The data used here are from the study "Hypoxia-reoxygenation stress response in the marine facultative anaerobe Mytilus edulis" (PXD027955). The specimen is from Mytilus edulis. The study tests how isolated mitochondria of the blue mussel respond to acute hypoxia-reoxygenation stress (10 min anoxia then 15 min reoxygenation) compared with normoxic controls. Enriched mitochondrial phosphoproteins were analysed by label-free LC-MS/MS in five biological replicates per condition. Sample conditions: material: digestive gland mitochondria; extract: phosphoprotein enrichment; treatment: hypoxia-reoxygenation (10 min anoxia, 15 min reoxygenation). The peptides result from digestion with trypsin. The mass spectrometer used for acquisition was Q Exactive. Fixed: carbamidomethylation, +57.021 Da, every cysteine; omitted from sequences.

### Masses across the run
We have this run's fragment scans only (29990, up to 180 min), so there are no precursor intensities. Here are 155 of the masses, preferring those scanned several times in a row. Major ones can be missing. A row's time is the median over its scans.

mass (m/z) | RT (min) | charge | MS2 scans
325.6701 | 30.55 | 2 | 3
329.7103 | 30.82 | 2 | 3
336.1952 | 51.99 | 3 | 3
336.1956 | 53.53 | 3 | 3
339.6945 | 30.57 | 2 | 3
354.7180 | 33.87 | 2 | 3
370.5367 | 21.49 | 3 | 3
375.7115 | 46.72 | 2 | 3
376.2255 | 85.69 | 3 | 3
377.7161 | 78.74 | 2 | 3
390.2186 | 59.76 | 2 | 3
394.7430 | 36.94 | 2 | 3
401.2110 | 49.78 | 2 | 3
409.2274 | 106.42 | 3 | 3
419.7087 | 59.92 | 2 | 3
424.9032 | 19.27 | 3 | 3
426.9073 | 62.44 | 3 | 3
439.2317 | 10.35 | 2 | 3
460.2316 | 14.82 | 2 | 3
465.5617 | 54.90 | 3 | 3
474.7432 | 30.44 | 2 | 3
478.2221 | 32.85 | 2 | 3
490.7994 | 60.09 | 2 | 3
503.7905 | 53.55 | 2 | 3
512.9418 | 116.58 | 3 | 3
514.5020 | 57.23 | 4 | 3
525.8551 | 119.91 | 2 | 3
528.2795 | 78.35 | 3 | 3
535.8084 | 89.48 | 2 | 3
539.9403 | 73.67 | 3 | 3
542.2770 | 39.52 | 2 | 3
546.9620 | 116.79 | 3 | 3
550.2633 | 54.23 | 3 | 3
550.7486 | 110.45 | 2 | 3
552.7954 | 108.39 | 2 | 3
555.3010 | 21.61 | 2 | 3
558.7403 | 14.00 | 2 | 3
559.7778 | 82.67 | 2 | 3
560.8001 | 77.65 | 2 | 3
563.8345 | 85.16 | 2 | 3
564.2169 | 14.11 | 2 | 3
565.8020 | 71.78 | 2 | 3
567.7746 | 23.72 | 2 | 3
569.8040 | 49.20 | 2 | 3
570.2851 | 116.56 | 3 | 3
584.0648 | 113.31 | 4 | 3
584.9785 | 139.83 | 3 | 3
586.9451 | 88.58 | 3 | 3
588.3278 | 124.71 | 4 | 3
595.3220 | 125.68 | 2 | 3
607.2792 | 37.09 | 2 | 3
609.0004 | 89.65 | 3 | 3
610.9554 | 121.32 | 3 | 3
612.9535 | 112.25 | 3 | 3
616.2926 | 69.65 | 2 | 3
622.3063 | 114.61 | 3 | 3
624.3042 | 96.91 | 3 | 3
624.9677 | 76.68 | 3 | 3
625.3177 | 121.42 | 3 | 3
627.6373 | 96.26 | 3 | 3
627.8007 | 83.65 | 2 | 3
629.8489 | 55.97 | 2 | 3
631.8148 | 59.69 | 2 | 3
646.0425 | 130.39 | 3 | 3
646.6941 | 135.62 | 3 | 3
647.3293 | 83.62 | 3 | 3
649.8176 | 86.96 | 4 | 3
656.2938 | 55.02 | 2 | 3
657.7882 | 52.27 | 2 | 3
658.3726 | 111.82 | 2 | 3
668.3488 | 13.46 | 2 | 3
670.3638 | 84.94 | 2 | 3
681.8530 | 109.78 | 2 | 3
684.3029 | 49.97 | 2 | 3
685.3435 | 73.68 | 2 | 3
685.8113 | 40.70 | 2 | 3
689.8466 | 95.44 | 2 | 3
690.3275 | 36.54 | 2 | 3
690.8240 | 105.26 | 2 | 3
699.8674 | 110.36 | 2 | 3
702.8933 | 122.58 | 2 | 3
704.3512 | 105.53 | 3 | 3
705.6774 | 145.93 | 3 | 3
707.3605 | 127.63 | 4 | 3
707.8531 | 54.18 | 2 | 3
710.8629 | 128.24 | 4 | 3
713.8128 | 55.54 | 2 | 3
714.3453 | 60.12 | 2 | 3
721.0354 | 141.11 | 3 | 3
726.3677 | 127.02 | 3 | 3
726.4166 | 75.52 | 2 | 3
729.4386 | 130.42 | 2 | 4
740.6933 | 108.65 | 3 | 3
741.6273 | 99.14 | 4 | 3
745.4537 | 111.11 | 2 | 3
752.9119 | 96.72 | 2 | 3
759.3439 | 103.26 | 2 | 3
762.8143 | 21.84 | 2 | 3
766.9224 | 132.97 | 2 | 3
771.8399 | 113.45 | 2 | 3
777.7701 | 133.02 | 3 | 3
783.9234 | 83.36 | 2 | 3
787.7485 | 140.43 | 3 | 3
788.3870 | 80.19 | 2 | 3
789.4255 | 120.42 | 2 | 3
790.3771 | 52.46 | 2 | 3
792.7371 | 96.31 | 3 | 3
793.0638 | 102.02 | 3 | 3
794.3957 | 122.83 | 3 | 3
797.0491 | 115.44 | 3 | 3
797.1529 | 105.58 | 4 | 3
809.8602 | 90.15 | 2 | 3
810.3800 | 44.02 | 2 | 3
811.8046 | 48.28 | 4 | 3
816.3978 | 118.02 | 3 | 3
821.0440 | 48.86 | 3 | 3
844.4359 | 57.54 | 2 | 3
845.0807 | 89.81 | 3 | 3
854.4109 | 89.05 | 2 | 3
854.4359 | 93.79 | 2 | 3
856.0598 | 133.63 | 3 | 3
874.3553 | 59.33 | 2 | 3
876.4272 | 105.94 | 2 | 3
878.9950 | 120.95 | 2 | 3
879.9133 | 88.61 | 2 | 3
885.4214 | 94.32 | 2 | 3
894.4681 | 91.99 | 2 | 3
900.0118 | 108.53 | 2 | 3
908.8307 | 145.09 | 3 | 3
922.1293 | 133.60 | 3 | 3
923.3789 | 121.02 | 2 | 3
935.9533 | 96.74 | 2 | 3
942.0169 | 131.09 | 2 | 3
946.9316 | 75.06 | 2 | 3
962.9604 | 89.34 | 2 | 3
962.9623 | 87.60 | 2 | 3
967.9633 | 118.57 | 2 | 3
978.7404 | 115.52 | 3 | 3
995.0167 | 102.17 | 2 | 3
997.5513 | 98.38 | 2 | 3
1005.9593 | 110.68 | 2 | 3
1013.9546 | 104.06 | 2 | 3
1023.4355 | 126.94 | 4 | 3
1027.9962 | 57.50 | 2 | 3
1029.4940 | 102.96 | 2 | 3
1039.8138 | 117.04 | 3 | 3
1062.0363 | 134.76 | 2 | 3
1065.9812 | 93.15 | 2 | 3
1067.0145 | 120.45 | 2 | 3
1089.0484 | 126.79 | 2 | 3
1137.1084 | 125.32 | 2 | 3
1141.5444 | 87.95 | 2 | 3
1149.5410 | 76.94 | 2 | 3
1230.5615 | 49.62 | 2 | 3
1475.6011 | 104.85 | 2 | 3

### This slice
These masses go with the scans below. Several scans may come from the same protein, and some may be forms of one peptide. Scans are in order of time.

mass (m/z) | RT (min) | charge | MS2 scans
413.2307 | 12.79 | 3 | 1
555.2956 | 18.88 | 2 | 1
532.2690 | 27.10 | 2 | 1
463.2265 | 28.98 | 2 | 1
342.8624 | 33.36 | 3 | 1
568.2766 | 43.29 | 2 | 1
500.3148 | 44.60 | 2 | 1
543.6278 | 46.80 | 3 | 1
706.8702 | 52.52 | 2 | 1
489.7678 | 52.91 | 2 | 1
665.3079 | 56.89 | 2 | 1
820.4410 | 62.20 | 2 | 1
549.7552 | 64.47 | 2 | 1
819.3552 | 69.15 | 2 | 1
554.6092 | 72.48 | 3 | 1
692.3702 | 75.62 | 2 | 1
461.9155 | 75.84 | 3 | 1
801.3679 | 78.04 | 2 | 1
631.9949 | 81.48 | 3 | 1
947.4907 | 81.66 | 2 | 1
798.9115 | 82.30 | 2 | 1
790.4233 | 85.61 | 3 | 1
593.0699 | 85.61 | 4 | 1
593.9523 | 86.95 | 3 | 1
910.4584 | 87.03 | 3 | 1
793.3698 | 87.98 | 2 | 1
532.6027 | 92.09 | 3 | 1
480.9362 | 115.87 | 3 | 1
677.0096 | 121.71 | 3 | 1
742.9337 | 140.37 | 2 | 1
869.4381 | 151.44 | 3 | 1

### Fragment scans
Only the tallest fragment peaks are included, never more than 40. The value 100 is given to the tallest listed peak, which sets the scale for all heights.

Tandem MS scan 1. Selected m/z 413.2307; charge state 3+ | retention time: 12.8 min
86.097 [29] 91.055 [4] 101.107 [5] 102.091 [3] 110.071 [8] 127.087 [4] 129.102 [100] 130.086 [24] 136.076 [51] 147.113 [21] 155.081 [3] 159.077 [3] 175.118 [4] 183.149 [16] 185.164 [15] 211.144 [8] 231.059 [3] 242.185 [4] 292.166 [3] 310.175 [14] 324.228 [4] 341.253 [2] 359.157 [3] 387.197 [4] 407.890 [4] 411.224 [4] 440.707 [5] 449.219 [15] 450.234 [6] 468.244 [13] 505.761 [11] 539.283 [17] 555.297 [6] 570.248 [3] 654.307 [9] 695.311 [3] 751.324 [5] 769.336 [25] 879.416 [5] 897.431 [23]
Hits:
1. KVIKDDAGTYK (99%)
Protein: NCAM (MEDL_9544, A0A8S3QLI7)
Peak assignments: y1 at 147.11, y2 at 310.18, y3 at 411.22, y4 at 468.24, y5 at 539.28, y6 at 654.31, y7 at 769.34, y8 at 897.43, y8++ at 449.22, y9++ at 505.76, y10++ at 555.30, b3 at 341.25, y1-H2O at 129.10, y1-NH3 at 130.09, y2-H2O at 292.17, y4-H2O at 450.23, y7-H2O at 751.32, y8-H2O at 879.42, y8-NH3++ at 440.71, b2-NH3 at 211.14, b3-NH3 at 324.23, a1 at 101.11, GT internal at 159.08, DD internal at 231.06, IK internal at 242.19, KDD internal at 359.16, Imm-L/I at 86.10, Imm-Y at 136.08

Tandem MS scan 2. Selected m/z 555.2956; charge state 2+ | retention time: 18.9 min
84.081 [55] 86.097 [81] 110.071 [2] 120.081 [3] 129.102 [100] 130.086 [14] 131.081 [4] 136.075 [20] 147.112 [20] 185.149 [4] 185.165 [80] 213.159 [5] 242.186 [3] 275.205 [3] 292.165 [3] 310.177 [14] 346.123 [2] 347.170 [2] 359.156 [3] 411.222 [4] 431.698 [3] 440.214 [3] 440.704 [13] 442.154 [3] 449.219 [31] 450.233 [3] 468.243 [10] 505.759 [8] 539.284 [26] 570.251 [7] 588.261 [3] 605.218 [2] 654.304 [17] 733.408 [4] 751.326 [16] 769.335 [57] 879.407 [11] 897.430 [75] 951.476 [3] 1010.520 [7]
Relative to scan 1, the neutral mass is about 128.09 Da lighter. Recurring here: that scan's y3, y4, y5, y6, y7, y8, y8++ and y9++. Moved by the same mass: scan 1's b3 to 213.16 (b2 here).
Hits:
1. VIKDDAGTYK (99%)
Protein: NCAM (MEDL_9544, A0A8S3QLI7)
Peak assignments: y1 at 147.11, y2 at 310.18, y3 at 411.22, y4 at 468.24, y5 at 539.28, y6 at 654.30, y7 at 769.34, y8 at 897.43, y8++ at 449.22, y9 at 1010.52, y9++ at 505.76, b2 at 213.16, y1-H2O at 129.10, y1-NH3 at 130.09, y2-H2O at 292.17, y4-H2O at 450.23, y7-H2O at 751.33, y8-H2O at 879.41, y8-H2O++ at 440.21, y8-NH3++ at 440.70, a2 at 185.17, IK internal at 242.19, KDD internal at 359.16, Imm-K-NH3 at 84.08, Imm-L/I at 86.10, Imm-Y at 136.08

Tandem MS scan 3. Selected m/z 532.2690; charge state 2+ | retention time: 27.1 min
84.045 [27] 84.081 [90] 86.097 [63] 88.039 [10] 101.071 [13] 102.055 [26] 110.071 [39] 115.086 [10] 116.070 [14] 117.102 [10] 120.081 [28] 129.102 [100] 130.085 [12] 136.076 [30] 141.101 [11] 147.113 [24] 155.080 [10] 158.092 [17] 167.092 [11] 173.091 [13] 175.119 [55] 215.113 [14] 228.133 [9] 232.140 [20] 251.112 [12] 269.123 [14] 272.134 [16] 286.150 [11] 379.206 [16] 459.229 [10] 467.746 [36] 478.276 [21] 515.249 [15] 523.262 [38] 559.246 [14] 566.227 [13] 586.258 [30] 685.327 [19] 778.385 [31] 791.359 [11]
Hits:
1. ERGNEVFGR (99%)
Protein: peptidylprolyl isomerase (MEDL_14787, A0A8S3QSY8)
Peak assignments: y1 at 175.12, y2 at 232.14, y3 at 379.21, y4 at 478.28, y7 at 778.39, y8++ at 467.75, b2 at 286.15, b5 at 586.26, b6 at 685.33, y1-NH3 at 158.09, y2-NH3 at 215.11, y8-NH3++ at 459.23, b2-NH3 at 269.12, a1 at 102.06, p-H2O++ at 523.26, Imm-E-H2O at 84.05, Imm-F at 120.08

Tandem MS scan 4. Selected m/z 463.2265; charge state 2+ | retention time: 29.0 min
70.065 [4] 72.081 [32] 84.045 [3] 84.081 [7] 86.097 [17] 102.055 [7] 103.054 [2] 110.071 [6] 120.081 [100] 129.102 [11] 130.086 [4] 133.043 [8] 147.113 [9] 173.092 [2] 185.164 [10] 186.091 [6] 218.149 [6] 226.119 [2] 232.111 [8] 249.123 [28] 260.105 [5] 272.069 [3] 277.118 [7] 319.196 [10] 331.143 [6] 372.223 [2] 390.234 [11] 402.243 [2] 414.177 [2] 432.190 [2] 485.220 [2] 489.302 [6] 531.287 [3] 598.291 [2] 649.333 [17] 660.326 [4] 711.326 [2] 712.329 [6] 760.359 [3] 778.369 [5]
Hits:
1. FECVATAK (99%)
Protein: NCAM (MEDL_9544, A0A8S3QLI7)
Peak assignments: y1 at 147.11, y2 at 218.15, y3 at 319.20, y4 at 390.23, y5 at 489.30, y6 at 649.33, y7 at 778.37, b2 at 277.12, y1-H2O at 129.10, y1-NH3 at 130.09, y4-H2O at 372.22, y7-H2O at 760.36, a2 at 249.12, AT internal at 173.09, CV-CO internal at 232.11, CV internal at 260.11, CVA internal at 331.14, CVAT internal at 432.19, Imm-V at 72.08, Imm-E-H2O at 84.05, Imm-K-NH3 at 84.08, Imm-E at 102.06, Imm-F at 120.08, Imm-C(cam) at 133.04

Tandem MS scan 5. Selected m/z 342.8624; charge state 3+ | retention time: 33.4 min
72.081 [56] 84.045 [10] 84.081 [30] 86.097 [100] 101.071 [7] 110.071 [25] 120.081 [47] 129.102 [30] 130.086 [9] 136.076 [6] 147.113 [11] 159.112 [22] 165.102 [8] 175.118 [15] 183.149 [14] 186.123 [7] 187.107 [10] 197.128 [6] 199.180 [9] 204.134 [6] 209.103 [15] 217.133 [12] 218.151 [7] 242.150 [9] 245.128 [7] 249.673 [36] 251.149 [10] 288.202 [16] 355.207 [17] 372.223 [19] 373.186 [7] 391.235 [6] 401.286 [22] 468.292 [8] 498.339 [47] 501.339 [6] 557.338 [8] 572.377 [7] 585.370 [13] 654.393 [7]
Hits:
1. PFQSVIHAK (90%)
Protein: mitogen-activated protein kinase (MEDL_46140, A0A8S3TJ04)
Peak assignments: y1 at 147.11, y2 at 218.15, y3 at 355.21, y4 at 468.29, y6 at 654.39, b2 at 245.13, b3 at 373.19, y1-H2O at 129.10, y1-NH3 at 130.09, a2 at 217.13, SV-CO internal at 159.11, SV internal at 187.11, HA internal at 209.10, IH internal at 251.15, Imm-V at 72.08, Imm-Q-NH3 at 84.05, Imm-K-NH3 at 84.08, Imm-L/I at 86.10, Imm-Q at 101.07, Imm-H at 110.07, Imm-F at 120.08

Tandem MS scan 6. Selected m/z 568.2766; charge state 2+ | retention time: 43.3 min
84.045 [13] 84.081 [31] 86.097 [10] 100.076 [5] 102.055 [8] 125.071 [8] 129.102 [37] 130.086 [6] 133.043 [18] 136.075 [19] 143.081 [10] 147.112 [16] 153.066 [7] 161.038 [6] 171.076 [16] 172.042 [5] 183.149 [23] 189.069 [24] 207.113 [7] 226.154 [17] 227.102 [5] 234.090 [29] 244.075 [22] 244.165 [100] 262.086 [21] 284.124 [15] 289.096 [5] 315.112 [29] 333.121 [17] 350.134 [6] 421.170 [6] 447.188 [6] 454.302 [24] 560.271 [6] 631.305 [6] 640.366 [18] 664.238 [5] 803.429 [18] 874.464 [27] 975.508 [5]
Hits:
1. CTAYGEPIPK (99%)
Protein: NCAM (MEDL_9544, A0A8S3QLI7)
Peak assignments: y1 at 147.11, y2 at 244.17, y4 at 454.30, y6 at 640.37, y7 at 803.43, y8 at 874.46, y9 at 975.51, b2 at 262.09, b3 at 333.12, y1-H2O at 129.10, y1-NH3 at 130.09, y2-H2O at 226.15, b2-H2O at 244.08, b3-H2O at 315.11, b6-H2O at 664.24, a1 at 133.04, a2 at 234.09, EP internal at 227.10, GEP internal at 284.12, YGE internal at 350.13, AYGE internal at 421.17, YGEP internal at 447.19, Imm-E-H2O at 84.05, Imm-K-NH3 at 84.08, Imm-L/I at 86.10, Imm-E at 102.06, Imm-Y at 136.08

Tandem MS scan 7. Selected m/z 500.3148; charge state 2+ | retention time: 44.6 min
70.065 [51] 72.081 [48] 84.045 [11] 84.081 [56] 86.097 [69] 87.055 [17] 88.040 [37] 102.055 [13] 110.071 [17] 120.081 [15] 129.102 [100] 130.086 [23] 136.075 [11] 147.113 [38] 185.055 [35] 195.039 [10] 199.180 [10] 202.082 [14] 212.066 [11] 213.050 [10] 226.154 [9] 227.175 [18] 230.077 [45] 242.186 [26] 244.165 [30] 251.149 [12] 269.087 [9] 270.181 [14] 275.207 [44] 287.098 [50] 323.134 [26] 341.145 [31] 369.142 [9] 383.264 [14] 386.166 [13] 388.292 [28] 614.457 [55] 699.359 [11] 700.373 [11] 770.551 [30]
Hits:
1. DNGVLIIKK (99%)
Protein: NCAM (MEDL_9544, A0A8S3QLI7)
Peak assignments: y1 at 147.11, y2 at 275.21, y3 at 388.29, y5 at 614.46, y7 at 770.55, b2 at 230.08, b3 at 287.10, b4 at 386.17, y1-H2O at 129.10, y1-NH3 at 130.09, b2-H2O at 212.07, b2-NH3 at 213.05, b3-H2O at 269.09, b4-NH3 at 369.14, a1 at 88.04, a2 at 202.08, LI-CO internal at 199.18, LI internal at 227.18, IK internal at 242.19, GVL internal at 270.18, GVLI internal at 383.26, Imm-V at 72.08, Imm-K-NH3 at 84.08, Imm-L/I at 86.10, Imm-N at 87.06

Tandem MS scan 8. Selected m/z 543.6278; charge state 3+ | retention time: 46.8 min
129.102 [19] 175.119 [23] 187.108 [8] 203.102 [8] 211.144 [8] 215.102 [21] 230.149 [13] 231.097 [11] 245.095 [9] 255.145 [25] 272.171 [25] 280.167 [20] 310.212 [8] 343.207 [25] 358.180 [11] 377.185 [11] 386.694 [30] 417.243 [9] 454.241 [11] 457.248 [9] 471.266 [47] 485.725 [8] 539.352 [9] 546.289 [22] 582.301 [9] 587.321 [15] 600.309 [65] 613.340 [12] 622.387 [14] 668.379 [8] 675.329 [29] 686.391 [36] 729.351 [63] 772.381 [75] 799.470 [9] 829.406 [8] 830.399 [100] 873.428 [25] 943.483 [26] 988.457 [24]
Hits:
1. TKM(+15.99)PLVITEEQAPR (99%)
Protein: NCAM (MEDL_9544, A0A8S3QLI7)
Peak assignments: y1 at 175.12, y2 at 272.17, y3 at 343.21, y4 at 471.27, y5 at 600.31, y6 at 729.35, y7 at 830.40, y8 at 943.48, b2 at 230.15, b3 at 377.19, b5 at 587.32, b6 at 686.39, b7 at 799.47, y2-NH3 at 255.15, y4-NH3 at 454.24, y5-H2O at 582.30, b6-CH4SO at 622.39, b6-H2O at 668.38, TE-CO internal at 203.10, PL internal at 211.14, TE internal at 231.10, M(+15.99)P internal at 245.10, PLV internal at 310.21, M(+15.99)PL internal at 358.18, M(+15.99)PLV internal at 457.25

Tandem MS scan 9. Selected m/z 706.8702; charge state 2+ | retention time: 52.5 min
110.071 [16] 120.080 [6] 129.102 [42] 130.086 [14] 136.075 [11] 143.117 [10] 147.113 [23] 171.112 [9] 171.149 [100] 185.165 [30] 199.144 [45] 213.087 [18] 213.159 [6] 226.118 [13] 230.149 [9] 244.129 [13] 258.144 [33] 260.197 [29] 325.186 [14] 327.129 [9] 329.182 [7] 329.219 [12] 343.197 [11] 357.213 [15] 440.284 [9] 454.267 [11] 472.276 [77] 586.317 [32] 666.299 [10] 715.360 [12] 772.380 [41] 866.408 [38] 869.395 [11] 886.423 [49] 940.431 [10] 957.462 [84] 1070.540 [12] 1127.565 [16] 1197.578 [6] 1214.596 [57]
Hits:
1. VVSGIANGENPDLK (99%)
Protein: NCAM (MEDL_9544, A0A8S3QLI7)
Peak assignments: y1 at 147.11, y2 at 260.20, y4 at 472.28, y5 at 586.32, y6 at 715.36, y7 at 772.38, y8 at 886.42, y9 at 957.46, y10 at 1070.54, y11 at 1127.57, y12 at 1214.60, b2 at 199.14, b4 at 343.20, y1-H2O at 129.10, y1-NH3 at 130.09, y3-H2O at 357.21, y4-H2O at 454.27, y8-NH3 at 869.40, y9-NH3 at 940.43, y12-NH3 at 1197.58, b4-H2O at 325.19, a2 at 171.15, GI-CO internal at 143.12, GI internal at 171.11, PD internal at 213.09, VSG-H2O internal at 226.12, VSG internal at 244.13, SGI internal at 258.14, NPD internal at 327.13, SGIA internal at 329.18

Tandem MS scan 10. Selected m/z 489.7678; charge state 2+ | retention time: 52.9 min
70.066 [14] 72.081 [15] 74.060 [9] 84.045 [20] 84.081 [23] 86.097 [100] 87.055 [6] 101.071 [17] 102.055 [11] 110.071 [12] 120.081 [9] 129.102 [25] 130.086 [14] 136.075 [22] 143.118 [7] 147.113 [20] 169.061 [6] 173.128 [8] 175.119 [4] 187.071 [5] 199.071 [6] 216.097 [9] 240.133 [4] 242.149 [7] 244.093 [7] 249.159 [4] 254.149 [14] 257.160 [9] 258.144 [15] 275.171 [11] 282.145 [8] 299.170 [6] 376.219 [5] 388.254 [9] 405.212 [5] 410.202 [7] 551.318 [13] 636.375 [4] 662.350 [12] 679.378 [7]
Hits:
1. EGIQYLQK (98%)
Protein: peptidylprolyl isomerase (MEDL_14787, A0A8S3QSY8)
Peak assignments: y1 at 147.11, y2 at 275.17, y3 at 388.25, y4 at 551.32, y5 at 679.38, b2 at 187.07, y1-H2O at 129.10, y1-NH3 at 130.09, y2-H2O at 257.16, y2-NH3 at 258.14, y5-NH3 at 662.35, b2-H2O at 169.06, b3-H2O at 282.15, b4-H2O at 410.20, a1 at 102.06, IQ internal at 242.15, GIQ internal at 299.17, IQY internal at 405.21, Imm-E-H2O at 84.05, Imm-K-NH3 at 84.08, Imm-L/I at 86.10, Imm-Q at 101.07, Imm-Y at 136.08

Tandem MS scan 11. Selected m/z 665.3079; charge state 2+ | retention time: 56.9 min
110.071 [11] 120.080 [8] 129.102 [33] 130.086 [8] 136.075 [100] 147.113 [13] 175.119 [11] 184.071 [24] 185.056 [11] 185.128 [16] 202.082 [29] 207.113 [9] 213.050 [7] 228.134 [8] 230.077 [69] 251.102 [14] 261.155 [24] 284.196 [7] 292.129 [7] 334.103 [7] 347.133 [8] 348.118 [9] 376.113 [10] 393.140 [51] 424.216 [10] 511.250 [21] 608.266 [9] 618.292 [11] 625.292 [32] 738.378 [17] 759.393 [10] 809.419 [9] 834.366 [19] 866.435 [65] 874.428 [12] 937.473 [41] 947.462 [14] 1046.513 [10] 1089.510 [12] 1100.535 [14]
Hits:
1. NDYAGAINSYNK (99%)
Protein: peptidylprolyl isomerase (MEDL_14787, A0A8S3QSY8)
Peak assignments: y1 at 147.11, y2 at 261.16, y3 at 424.22, y4 at 511.25, y5 at 625.29, y6 at 738.38, y7 at 809.42, y8 at 866.44, y9 at 937.47, y10 at 1100.54, b2 at 230.08, b3 at 393.14, y1-H2O at 129.10, y1-NH3 at 130.09, y5-NH3 at 608.27, b2-NH3 at 213.05, b3-NH3 at 376.11, a2 at 202.08, AI internal at 185.13, IN internal at 228.13, SY internal at 251.10, YAG internal at 292.13, Imm-Y at 136.08

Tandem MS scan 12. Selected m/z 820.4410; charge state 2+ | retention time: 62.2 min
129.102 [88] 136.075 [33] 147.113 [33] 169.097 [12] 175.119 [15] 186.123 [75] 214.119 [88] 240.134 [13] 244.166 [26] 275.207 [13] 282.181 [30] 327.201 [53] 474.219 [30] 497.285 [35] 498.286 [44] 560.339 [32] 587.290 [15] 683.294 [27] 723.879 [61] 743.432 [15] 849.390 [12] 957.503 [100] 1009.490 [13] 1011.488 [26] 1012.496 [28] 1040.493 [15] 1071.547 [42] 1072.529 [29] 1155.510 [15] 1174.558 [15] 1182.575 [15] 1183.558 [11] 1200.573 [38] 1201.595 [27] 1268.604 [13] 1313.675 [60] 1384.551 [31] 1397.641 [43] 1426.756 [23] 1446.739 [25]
Hits:
1. NVILENPGQDLGDKK (90%)
Protein: Uncharacterized protein (MEDL_13672, A0A8S3QXC1)
Peak assignments: y1 at 147.11, y2 at 275.21, y5 at 560.34, y9 at 957.50, y10 at 1071.55, y11 at 1200.57, y12 at 1313.68, y13 at 1426.76, b2 at 214.12, b3 at 327.20, y1-H2O at 129.10, y11-H2O at 1182.58, y11-NH3 at 1183.56, a2 at 186.12

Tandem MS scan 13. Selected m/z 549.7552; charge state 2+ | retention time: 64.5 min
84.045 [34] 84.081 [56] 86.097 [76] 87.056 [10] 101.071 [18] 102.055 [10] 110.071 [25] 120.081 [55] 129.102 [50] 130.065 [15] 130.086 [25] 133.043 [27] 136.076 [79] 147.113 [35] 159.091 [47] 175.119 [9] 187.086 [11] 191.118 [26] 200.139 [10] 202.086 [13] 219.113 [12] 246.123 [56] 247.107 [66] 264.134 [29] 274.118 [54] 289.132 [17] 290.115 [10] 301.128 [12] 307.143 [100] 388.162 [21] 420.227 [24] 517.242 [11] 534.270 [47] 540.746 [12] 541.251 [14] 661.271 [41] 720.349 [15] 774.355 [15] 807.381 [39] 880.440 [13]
Hits:
1. QYSWNICK (99%)
Protein: Reverse transcriptase domain-containing protein (MEDL_23774, A0A8S3RN44)
Peak assignments: y1 at 147.11, y2 at 307.14, y3 at 420.23, y4 at 534.27, y5 at 720.35, y6 at 807.38, y1-H2O at 129.10, y1-NH3 at 130.09, y2-H2O at 289.13, y2-NH3 at 290.12, y4-NH3 at 517.24, b2-H2O at 274.12, b5-H2O at 661.27, b6-H2O at 774.36, a1 at 101.07, a2 at 264.13, p-H2O++ at 540.75, WN internal at 301.13, SWN internal at 388.16, Imm-Q-NH3 at 84.05, Imm-K-NH3 at 84.08, Imm-L/I at 86.10, Imm-N at 87.06, Imm-C(cam) at 133.04, Imm-Y at 136.08, Imm-W at 159.09, p-H2O++ isotope at 541.25

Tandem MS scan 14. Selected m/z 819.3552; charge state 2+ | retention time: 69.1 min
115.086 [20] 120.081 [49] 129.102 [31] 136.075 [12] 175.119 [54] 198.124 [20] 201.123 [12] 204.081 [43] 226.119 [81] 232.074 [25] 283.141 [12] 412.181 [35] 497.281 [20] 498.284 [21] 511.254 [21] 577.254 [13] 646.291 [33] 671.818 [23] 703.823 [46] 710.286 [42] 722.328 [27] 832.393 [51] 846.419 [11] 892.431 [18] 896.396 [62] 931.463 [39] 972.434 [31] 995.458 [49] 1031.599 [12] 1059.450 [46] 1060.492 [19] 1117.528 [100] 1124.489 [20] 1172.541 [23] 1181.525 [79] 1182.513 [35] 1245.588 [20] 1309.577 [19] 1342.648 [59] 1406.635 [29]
Hits:
1. CAPQGEVSVSWM(+15.99)DR (99%)
Protein: NCAM (MEDL_9544, A0A8S3QLI7)
Peak assignments: y1 at 175.12, y5 at 710.29, y7 at 896.40, y8 at 995.46, y9 at 1124.49, y10 at 1181.53, y11 at 1309.58, y12 at 1406.64, y12++ at 703.82, b2 at 232.07, y7-CH4SO at 832.39, y8-CH4SO at 931.46, y10-CH4SO at 1117.53, y11-CH4SO at 1245.59, y11-H2O++ at 646.29, y12-CH4SO++ at 671.82, a2 at 204.08, PQG internal at 283.14, PQGE internal at 412.18, PQGEV internal at 511.25

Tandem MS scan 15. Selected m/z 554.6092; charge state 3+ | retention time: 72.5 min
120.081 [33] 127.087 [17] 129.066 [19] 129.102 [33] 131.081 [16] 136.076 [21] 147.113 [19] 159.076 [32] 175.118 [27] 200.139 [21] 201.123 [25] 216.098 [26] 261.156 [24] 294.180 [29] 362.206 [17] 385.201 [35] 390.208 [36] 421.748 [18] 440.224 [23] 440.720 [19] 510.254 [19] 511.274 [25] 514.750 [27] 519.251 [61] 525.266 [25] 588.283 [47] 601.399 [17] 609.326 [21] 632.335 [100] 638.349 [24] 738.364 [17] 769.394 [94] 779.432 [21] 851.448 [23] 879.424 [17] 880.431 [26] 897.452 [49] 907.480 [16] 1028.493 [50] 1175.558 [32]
Hits:
1. TGTNLFMQHLESQR (99%)
Protein: Uncharacterized protein (MEDL_24036, A0A8S3RNQ2)
Peak assignments: y1 at 175.12, y3 at 390.21, y4 at 519.25, y5 at 632.34, y6 at 769.39, y6++ at 385.20, y7 at 897.45, y8 at 1028.49, y8++ at 514.75, y9 at 1175.56, y9++ at 588.28, b2 at 159.08, y7-NH3 at 880.43, y7-H2O++ at 440.22, y7-NH3++ at 440.72, a2 at 131.08, TN internal at 216.10, Imm-F at 120.08

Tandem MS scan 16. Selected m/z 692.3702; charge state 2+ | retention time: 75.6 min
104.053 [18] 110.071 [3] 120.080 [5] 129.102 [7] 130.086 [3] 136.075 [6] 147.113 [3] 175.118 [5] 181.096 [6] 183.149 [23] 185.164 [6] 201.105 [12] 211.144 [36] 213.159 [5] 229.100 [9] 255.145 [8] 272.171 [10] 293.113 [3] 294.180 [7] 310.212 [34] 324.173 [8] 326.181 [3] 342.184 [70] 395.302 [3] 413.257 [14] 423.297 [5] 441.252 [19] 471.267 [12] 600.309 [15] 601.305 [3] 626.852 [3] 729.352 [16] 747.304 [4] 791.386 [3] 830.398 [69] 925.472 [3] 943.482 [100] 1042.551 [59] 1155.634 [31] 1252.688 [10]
Relative to scan 8, the neutral mass is about 245.14 Da lighter. Shared peaks include scan 8's y1, y2, y4, y5, y6, y7 and y8. Shifted by that mass: that scan's b5 to 342.18 (b3 here), b6 to 441.25 (b4 here).
Hits:
1. MPLVITEEQAPR (99%)
Protein: NCAM (MEDL_9544, A0A8S3QLI7)
Peak assignments: y1 at 175.12, y2 at 272.17, y4 at 471.27, y5 at 600.31, y6 at 729.35, y7 at 830.40, y8 at 943.48, y9 at 1042.55, y10 at 1155.63, y11 at 1252.69, y11++ at 626.85, b2 at 229.10, b3 at 342.18, b4 at 441.25, y2-NH3 at 255.15, y3-NH3 at 326.18, y8-H2O at 925.47, b3-H2O at 324.17, a2 at 201.11, a4 at 413.26, PL-CO internal at 183.15, LV-CO internal at 185.16, PL internal at 211.14, LV internal at 213.16, PLV internal at 310.21, PLVI internal at 423.30, Imm-M at 104.05

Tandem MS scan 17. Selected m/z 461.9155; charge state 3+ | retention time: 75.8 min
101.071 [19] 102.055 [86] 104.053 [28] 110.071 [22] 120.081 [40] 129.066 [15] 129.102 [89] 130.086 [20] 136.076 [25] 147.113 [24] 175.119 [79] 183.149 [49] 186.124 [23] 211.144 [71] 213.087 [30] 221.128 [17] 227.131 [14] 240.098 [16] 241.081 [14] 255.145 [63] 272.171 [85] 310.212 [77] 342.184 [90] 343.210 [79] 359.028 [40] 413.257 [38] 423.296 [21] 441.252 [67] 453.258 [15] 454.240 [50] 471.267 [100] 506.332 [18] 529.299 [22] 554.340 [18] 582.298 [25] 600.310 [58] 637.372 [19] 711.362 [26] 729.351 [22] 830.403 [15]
The same neutral mass as scan 16, in a different charge state and at about the same time. Recurring here: scan 16's b3, b4, y1, y2, y4, y5, y6 and y7.
Hits:
1. MPLVITEEQAPR (99%)
Protein: NCAM (MEDL_9544, A0A8S3QLI7)
Peak assignments: y1 at 175.12, y2 at 272.17, y3 at 343.21, y4 at 471.27, y5 at 600.31, y6 at 729.35, y7 at 830.40, b3 at 342.18, b4 at 441.25, b5 at 554.34, y2-NH3 at 255.15, y4-H2O at 453.26, y4-NH3 at 454.24, y5-H2O at 582.30, b6-H2O at 637.37, a4 at 413.26, PL-CO internal at 183.15, PL internal at 211.14, PLV internal at 310.21, PLVI internal at 423.30, Imm-Q at 101.07, Imm-E at 102.06, Imm-M at 104.05

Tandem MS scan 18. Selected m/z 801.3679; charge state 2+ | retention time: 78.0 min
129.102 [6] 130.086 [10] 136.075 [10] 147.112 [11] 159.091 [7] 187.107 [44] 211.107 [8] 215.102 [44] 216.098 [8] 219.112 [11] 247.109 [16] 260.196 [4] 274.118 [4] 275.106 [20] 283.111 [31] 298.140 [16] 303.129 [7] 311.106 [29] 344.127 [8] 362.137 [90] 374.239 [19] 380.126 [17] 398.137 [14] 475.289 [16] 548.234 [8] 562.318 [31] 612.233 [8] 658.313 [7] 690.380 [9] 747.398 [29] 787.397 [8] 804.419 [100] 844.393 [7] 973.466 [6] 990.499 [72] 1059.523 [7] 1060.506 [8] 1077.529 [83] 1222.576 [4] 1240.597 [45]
Hits:
1. DVM(+15.99)YSWGGQSTNIK (99%)
Protein: NCAM (MEDL_9544, A0A8S3QLI7)
Peak assignments: y1 at 147.11, y2 at 260.20, y3 at 374.24, y4 at 475.29, y5 at 562.32, y6 at 690.38, y7 at 747.40, y8 at 804.42, y9 at 990.50, y10 at 1077.53, y11 at 1240.60, b2 at 215.10, b3 at 362.14, b5 at 612.23, y1-H2O at 129.10, y1-NH3 at 130.09, y8-NH3 at 787.40, y9-NH3 at 973.47, y10-H2O at 1059.52, y10-NH3 at 1060.51, y11-H2O at 1222.58, b3-CH4SO at 298.14, b3-H2O at 344.13, b5-CH4SO at 548.23, a2 at 187.11, QS internal at 216.10, VM(+15.99) internal at 247.11, SW internal at 274.12, M(+15.99)Y-CO internal at 283.11, STN internal at 303.13, M(+15.99)Y internal at 311.11, M(+15.99)YS-H2O internal at 380.13, M(+15.99)YS internal at 398.14, Imm-Y at 136.08, Imm-W at 159.09

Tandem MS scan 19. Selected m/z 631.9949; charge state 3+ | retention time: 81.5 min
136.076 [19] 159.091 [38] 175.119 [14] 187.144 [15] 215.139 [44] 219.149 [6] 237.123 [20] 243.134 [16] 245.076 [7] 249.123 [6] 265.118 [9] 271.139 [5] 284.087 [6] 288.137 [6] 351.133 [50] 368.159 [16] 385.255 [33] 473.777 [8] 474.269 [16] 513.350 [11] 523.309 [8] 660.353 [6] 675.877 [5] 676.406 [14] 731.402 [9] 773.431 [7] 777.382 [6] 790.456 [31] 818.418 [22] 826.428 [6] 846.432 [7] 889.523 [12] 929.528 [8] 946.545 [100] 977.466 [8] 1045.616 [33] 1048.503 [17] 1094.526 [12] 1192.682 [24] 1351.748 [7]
Hits:
1. LEGDEGTFVGVNYKPIR (99%)
Protein: Uncharacterized protein (MEDL_24036, A0A8S3RNQ2)
Peak assignments: y1 at 175.12, y3 at 385.26, y4 at 513.35, y6 at 790.46, y7 at 889.52, y8 at 946.55, y8++ at 473.78, y9 at 1045.62, y9++ at 523.31, y10 at 1192.68, y12++ at 675.88, y15++ at 826.43, b2 at 243.13, y6-NH3 at 773.43, y8-NH3 at 929.53, y13-H2O++ at 731.40, a2 at 215.14, DE internal at 245.08, TF internal at 249.12, GVN internal at 271.14, Imm-Y at 136.08

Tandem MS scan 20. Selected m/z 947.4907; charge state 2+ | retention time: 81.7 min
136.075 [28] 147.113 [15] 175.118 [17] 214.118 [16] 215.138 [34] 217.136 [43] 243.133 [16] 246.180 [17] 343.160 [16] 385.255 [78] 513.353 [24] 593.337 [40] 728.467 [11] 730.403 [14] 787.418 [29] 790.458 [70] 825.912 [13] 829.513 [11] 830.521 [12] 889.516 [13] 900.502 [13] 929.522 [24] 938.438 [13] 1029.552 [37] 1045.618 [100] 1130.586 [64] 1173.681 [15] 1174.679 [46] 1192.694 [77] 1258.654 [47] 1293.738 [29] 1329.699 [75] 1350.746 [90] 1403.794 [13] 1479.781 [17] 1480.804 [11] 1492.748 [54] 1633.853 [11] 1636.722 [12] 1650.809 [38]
Same neutral mass as scan 19, in a different charge state and at about the same time. The peaks in common include scan 19's b2, y1, y3, y4, y6, y7, y9 and y10.
Hits:
1. LEGDEGTFVGVNYKPIR (99%)
Protein: Uncharacterized protein (MEDL_24036, A0A8S3RNQ2)
Peak assignments: y1 at 175.12, y3 at 385.26, y4 at 513.35, y6 at 790.46, y7 at 889.52, y9 at 1045.62, y10 at 1192.69, y11 at 1293.74, y12 at 1350.75, y13 at 1479.78, b2 at 243.13, y8-NH3 at 929.52, y15-H2O at 1633.85, a2 at 215.14, VN internal at 214.12, Imm-Y at 136.08

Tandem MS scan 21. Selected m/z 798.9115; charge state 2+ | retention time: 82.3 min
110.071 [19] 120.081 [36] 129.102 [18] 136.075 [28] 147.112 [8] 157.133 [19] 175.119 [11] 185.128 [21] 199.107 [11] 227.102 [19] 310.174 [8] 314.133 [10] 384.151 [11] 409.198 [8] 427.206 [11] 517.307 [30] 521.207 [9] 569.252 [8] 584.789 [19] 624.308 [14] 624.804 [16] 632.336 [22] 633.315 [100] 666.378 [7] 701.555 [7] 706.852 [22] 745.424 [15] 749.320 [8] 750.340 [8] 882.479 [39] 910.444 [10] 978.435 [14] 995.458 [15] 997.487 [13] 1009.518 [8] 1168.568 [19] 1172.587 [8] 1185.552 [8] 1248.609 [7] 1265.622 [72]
Hits:
1. ALFPGNDHIDQLTR (99%)
Protein: mitogen-activated protein kinase (MEDL_46140, A0A8S3TJ04)
Peak assignments: y1 at 175.12, y4 at 517.31, y5 at 632.34, y6 at 745.42, y7 at 882.48, y10 at 1168.57, y10++ at 584.79, y11 at 1265.62, y11++ at 633.32, y12++ at 706.85, b2 at 185.13, y11-H2O++ at 624.31, y11-NH3++ at 624.80, a2 at 157.13, PGND internal at 384.15, PGNDH internal at 521.21, Imm-H at 110.07, Imm-F at 120.08

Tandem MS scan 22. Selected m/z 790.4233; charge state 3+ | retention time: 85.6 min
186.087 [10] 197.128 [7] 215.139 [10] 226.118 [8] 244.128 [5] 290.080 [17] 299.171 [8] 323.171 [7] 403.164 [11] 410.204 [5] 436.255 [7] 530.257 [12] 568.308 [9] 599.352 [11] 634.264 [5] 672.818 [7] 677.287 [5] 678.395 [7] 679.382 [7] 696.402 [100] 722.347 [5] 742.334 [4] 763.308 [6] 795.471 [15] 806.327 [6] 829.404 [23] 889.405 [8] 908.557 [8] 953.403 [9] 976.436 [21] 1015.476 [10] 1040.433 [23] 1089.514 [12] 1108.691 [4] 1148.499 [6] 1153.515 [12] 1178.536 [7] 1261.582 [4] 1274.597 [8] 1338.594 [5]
Hits:
1. STDKSDEKDAALTVLVPPQINK (90%)
Protein: NCAM (MEDL_9544, A0A8S3QLI7)
Peak assignments: y5 at 599.35, y6 at 696.40, y7 at 795.47, y8 at 908.56, y10 at 1108.69, b6 at 634.26, b7 at 763.31, b11 at 1148.50, b12 at 1261.58, y2-NH3 at 244.13, y6-NH3 at 679.38, b13-H2O++ at 672.82, b14-H2O++ at 722.35, VP internal at 197.13, LT internal at 215.14, PQ internal at 226.12, PPQ internal at 323.17, PPQI internal at 436.26

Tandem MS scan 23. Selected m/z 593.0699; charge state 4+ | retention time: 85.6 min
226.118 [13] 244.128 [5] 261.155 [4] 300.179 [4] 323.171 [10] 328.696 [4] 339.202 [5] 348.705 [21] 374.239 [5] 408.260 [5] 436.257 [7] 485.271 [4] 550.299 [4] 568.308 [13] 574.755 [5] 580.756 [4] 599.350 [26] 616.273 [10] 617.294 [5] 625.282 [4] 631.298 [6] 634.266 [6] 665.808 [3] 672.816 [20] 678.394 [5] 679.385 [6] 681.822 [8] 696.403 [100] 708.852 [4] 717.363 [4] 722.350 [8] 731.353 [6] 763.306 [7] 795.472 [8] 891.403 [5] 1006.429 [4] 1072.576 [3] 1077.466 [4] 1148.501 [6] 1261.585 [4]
Same neutral mass as scan 22, at another charge and at about the same time. Shared peaks include scan 22's b6, b7, b11, b12, y5, y6 and y7.
Hits:
1. STDKSDEKDAALTVLVPPQINK (99%)
Protein: NCAM (MEDL_9544, A0A8S3QLI7)
Peak assignments: y2 at 261.16, y3 at 374.24, y5 at 599.35, y5++ at 300.18, y6 at 696.40, y6++ at 348.71, y7 at 795.47, b6 at 634.27, b7 at 763.31, b8 at 891.40, b9 at 1006.43, b10 at 1077.47, b11 at 1148.50, b11++ at 574.76, b12 at 1261.59, b12++ at 631.30, b13++ at 681.82, b14++ at 731.35, y2-NH3 at 244.13, y4-NH3 at 485.27, b13-H2O++ at 672.82, b14-H2O++ at 722.35, PQ internal at 226.12, PPQ internal at 323.17, PQI internal at 339.20, PPQI internal at 436.26, PPQIN internal at 550.30

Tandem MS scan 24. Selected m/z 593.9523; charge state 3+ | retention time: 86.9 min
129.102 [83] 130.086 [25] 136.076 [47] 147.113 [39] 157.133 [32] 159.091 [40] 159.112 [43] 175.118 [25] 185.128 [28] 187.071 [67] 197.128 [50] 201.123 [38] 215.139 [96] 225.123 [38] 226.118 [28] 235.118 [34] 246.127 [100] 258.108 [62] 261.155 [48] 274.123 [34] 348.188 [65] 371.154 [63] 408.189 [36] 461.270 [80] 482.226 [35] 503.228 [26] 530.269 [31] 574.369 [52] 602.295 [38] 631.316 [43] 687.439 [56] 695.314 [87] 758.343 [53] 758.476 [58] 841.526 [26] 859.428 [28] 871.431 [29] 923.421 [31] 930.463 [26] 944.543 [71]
Hits:
1. CIATGVPSADITWM(+15.99)NK (99%)
Protein: NCAM (MEDL_9544, A0A8S3QLI7)
Peak assignments: y1 at 147.11, y2 at 261.16, y3 at 408.19, y5 at 695.31, y7 at 923.42, b2 at 274.12, b5 at 503.23, b6 at 602.30, y1-H2O at 129.10, y1-NH3 at 130.09, y4-CH4SO at 530.27, y5-CH4SO at 631.32, y7-CH4SO at 859.43, y8-CH4SO at 930.46, a2 at 246.13, PSAD internal at 371.15, Imm-W at 159.09
Likely also present: ELGEALILSNK (2+, m/z 593.84): y3 at 348.19, y4 at 461.27, y6 at 687.44, y7 at 758.48, y9 at 944.54

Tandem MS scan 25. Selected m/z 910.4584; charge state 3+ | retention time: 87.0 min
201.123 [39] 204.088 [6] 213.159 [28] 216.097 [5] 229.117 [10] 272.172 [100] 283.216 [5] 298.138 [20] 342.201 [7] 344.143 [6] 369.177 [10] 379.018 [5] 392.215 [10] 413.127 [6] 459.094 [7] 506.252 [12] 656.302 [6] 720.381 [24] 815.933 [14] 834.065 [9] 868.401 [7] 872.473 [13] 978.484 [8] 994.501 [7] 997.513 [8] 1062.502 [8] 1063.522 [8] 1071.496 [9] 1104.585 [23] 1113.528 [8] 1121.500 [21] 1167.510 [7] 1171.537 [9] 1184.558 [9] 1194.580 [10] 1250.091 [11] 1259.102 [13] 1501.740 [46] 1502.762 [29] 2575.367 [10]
Hits: no peptide assigned

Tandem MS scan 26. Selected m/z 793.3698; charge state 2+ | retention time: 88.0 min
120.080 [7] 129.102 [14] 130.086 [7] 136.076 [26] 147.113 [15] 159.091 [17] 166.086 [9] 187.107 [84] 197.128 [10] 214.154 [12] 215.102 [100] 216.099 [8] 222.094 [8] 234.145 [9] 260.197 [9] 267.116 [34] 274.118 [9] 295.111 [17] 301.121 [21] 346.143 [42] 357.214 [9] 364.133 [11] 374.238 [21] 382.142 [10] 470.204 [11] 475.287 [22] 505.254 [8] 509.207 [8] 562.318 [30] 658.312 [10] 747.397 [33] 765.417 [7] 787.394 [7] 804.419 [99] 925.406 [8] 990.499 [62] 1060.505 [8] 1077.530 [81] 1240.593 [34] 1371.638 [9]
Relative to scan 18, this peptide measures about 16.00 Da lighter. Recurring here: that scan's y3, y4, y5, y7, y8, y9, y10 and y11. Moved by the same mass: scan 18's b3 to 346.14.
Hits:
1. DVMYSWGGQSTNIK (99%)
Protein: NCAM (MEDL_9544, A0A8S3QLI7)
Peak assignments: y1 at 147.11, y2 at 260.20, y3 at 374.24, y4 at 475.29, y5 at 562.32, y7 at 747.40, y8 at 804.42, y9 at 990.50, y10 at 1077.53, y11 at 1240.59, y12 at 1371.64, b2 at 215.10, b3 at 346.14, b4 at 509.21, y1-H2O at 129.10, y1-NH3 at 130.09, y3-NH3 at 357.21, y8-NH3 at 787.39, y10-NH3 at 1060.51, a2 at 187.11, QS internal at 216.10, MY-CO internal at 267.12, SW internal at 274.12, MY internal at 295.11, MYS-H2O internal at 364.13, MYS internal at 382.14, Imm-Y at 136.08, Imm-W at 159.09

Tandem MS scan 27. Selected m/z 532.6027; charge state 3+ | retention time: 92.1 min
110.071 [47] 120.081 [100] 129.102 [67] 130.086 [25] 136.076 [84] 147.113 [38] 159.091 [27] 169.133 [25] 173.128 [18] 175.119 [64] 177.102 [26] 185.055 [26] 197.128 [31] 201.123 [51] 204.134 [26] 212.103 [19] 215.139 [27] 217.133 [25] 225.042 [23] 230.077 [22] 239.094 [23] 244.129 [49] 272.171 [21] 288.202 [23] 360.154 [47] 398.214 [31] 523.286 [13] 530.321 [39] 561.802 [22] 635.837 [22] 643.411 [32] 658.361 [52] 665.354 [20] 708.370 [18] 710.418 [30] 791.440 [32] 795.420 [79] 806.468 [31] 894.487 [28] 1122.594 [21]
Hits:
1. DNPFDLVHQQVQR (99%)
Protein: MYCBP-associated protein (MEDL_59006, A0A8S3UXJ0)
Peak assignments: y1 at 175.12, y5 at 658.36, y6 at 795.42, y6++ at 398.21, y7 at 894.49, y9 at 1122.59, y9++ at 561.80, b2 at 230.08, PFD internal at 360.15, Imm-H at 110.07, Imm-F at 120.08

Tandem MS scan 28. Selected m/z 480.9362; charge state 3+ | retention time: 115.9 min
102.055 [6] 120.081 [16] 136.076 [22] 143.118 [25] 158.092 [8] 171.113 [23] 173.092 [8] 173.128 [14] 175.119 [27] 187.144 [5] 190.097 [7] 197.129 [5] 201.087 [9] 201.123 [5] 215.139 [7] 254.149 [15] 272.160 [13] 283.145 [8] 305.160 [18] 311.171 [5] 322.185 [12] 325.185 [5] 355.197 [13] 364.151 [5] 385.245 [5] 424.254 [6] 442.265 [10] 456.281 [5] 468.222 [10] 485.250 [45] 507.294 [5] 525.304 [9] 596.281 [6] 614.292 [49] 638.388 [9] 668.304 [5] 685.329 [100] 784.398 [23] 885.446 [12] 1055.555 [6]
Hits: unassigned
Seems to contain ions of: VALTGLTVAEYFR (3+, m/z 480.60): b2 at 171.11, y1 at 175.12, y2 at 322.19, b4 at 385.25, b5 at 442.27, y3 at 485.25, y4 at 614.29, y5 at 685.33, y6 at 784.40, y7 at 885.45, y9 at 1055.56

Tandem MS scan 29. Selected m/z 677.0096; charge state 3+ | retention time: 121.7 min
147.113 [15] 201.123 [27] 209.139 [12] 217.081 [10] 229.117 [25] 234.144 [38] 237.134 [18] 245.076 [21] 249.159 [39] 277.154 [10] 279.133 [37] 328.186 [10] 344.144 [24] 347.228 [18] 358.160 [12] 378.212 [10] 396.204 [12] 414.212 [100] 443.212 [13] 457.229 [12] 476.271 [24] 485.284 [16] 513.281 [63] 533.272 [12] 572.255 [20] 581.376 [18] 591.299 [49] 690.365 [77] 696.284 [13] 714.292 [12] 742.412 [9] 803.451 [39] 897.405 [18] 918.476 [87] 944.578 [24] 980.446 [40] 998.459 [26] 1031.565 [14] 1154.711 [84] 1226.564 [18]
Hits:
1. YLHVPDDGTLDLVDEISK (99%)
Protein: Uncharacterized protein (MEDL_24036, A0A8S3RNQ2)
Peak assignments: y1 at 147.11, y2 at 234.14, y3 at 347.23, y4 at 476.27, y5 at 591.30, y6 at 690.37, y7 at 803.45, y8 at 918.48, y9 at 1031.57, b2 at 277.15, b3 at 414.21, b4 at 513.28, b8 at 897.41, b9 at 998.46, b11 at 1226.56, b3-H2O at 396.20, b9-H2O at 980.45, a2 at 249.16, a4 at 485.28, IS internal at 201.12, HV-CO internal at 209.14, DE-CO internal at 217.08, LD internal at 229.12, HV internal at 237.13, DE internal at 245.08, DLV internal at 328.19, VDE internal at 344.14, DEI internal at 358.16, DLVD internal at 443.21, LVDE internal at 457.23

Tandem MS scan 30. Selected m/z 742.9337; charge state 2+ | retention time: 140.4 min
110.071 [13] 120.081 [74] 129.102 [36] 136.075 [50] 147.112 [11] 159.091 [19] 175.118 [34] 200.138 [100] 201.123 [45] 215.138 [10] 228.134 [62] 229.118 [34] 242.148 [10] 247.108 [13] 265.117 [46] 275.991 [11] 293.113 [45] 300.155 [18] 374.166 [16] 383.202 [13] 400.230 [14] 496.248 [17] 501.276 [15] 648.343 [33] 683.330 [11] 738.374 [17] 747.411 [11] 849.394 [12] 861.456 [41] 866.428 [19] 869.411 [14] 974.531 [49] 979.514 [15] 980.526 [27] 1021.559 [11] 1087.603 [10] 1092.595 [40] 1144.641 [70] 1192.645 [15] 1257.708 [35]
Hits:
1. NIIGLLNVFTPQR (99%)
Protein: a variant or close relative of mitogen-activated protein kinase (MEDL_46140, A0A8S3TJ04)
Peak assignments: y1 at 175.12, y3 at 400.23, y4 at 501.28, y5 at 648.34, y6 at 747.41, y7 at 861.46, y8 at 974.53, y10 at 1144.64, b2 at 228.13, y3-NH3 at 383.20, a2 at 200.14, Imm-F at 120.08
Likely also present: EYVLLQLEASYR (2+, m/z 742.39): b2 at 293.11, y4 at 496.25, y6 at 738.37, y7 at 866.43, y8 at 979.51, y9 at 1092.60

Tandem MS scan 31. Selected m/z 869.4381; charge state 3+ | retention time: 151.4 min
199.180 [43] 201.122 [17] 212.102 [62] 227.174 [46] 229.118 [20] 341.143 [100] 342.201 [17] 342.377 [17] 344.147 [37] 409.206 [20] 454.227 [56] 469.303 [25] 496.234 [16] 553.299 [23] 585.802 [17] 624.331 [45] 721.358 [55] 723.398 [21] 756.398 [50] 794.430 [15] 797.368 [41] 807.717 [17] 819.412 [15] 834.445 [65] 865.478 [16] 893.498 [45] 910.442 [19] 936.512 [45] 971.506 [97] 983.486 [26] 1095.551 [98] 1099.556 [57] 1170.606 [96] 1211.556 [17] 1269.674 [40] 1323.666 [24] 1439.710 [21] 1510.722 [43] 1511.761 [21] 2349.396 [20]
Hits:
1. SVPNEIVEDIADDISDGIVKDFSK as its M+1 isotope (90%)
Protein: peptidylprolyl isomerase (MEDL_14787, A0A8S3QSY8)
Peak assignments: y4 at 496.23, y5 at 624.33, y6 at 723.40, y8 at 893.50, y10 at 1095.55, y12 at 1323.67, y18++ at 983.49, b14 at 1510.72, PNE internal at 341.14, EIV internal at 342.20, PNEI internal at 454.23

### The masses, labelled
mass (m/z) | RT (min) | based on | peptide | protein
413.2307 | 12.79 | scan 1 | KVIKDDAGTYK | NCAM (A0A8S3QLI7)
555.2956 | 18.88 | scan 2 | VIKDDAGTYK | NCAM (A0A8S3QLI7)
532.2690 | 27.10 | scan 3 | ERGNEVFGR | peptidylprolyl isomerase (A0A8S3QSY8)
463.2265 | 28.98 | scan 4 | FECVATAK | NCAM (A0A8S3QLI7)
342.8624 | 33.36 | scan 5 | PFQSVIHAK | mitogen-activated protein kinase (A0A8S3TJ04)
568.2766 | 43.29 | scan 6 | CTAYGEPIPK | NCAM (A0A8S3QLI7)
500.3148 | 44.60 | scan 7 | DNGVLIIKK | NCAM (A0A8S3QLI7)
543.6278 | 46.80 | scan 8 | TKM(+15.99)PLVITEEQAPR | NCAM (A0A8S3QLI7)
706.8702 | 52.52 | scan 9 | VVSGIANGENPDLK | NCAM (A0A8S3QLI7)
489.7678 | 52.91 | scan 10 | EGIQYLQK | peptidylprolyl isomerase (A0A8S3QSY8)
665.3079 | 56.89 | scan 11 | NDYAGAINSYNK | peptidylprolyl isomerase (A0A8S3QSY8)
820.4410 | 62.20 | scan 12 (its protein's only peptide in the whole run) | NVILENPGQDLGDKK | Uncharacterized protein (A0A8S3QXC1) (rests on one peptide)
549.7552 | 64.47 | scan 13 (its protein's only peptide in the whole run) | QYSWNICK | Reverse transcriptase domain-containing protein (A0A8S3RN44) (rests on one peptide)
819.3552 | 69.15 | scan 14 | CAPQGEVSVSWM(+15.99)DR | NCAM (A0A8S3QLI7)
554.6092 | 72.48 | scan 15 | TGTNLFMQHLESQR | Uncharacterized protein (A0A8S3RNQ2)
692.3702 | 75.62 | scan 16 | MPLVITEEQAPR | NCAM (A0A8S3QLI7)
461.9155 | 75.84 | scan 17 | MPLVITEEQAPR | NCAM (A0A8S3QLI7)
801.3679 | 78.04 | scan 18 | DVM(+15.99)YSWGGQSTNIK | NCAM (A0A8S3QLI7)
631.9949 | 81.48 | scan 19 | LEGDEGTFVGVNYKPIR | Uncharacterized protein (A0A8S3RNQ2)
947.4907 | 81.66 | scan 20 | LEGDEGTFVGVNYKPIR | Uncharacterized protein (A0A8S3RNQ2)
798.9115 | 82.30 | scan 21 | ALFPGNDHIDQLTR | mitogen-activated protein kinase (A0A8S3TJ04)
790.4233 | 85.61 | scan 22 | STDKSDEKDAALTVLVPPQINK | NCAM (A0A8S3QLI7)
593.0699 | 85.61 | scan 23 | STDKSDEKDAALTVLVPPQINK | NCAM (A0A8S3QLI7)
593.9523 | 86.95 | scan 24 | CIATGVPSADITWM(+15.99)NK | NCAM (A0A8S3QLI7)
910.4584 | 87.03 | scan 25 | unassigned | -
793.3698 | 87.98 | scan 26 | DVMYSWGGQSTNIK | NCAM (A0A8S3QLI7)
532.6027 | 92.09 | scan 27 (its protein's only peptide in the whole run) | DNPFDLVHQQVQR | MYCBP-associated protein (A0A8S3UXJ0) (rests on one peptide)
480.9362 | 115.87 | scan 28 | unassigned | -
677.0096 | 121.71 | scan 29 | YLHVPDDGTLDLVDEISK | Uncharacterized protein (A0A8S3RNQ2)
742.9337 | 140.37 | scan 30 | NIIGLLNVFTPQR | a variant or close relative of mitogen-activated protein kinase (A0A8S3TJ04)
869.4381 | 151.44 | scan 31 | SVPNEIVEDIADDISDGIVKDFSK as its M+1 isotope | peptidylprolyl isomerase (A0A8S3QSY8)

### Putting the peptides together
- Scans 1, 2, 4, 6, 7, 8, 9, 14, 16, 17, 18, 22, 23, 24 and 26: 12 peptides of NCAM (MEDL_9544, A0A8S3QLI7). These scans cover residues 37-50, 109-122, 136-149, 223-230, 256-274, 279-300, 316-325 and 409-438 of its 566 residues.
- Scans 3, 10, 11 and 31: 4 peptides of peptidylprolyl isomerase (MEDL_14787, A0A8S3QSY8). These scans cover residues 115-138, 372-392 and 469-476 of its 559 residues.
- Scans 5, 21 and 30: 3 peptides of mitogen-activated protein kinase (MEDL_46140, A0A8S3TJ04) or of its close relatives.
- Scans 15, 19, 20 and 29: 3 peptides of Uncharacterized protein (MEDL_24036, A0A8S3RNQ2). These scans cover residues 198-211, 266-283 and 311-327 of its 356 residues.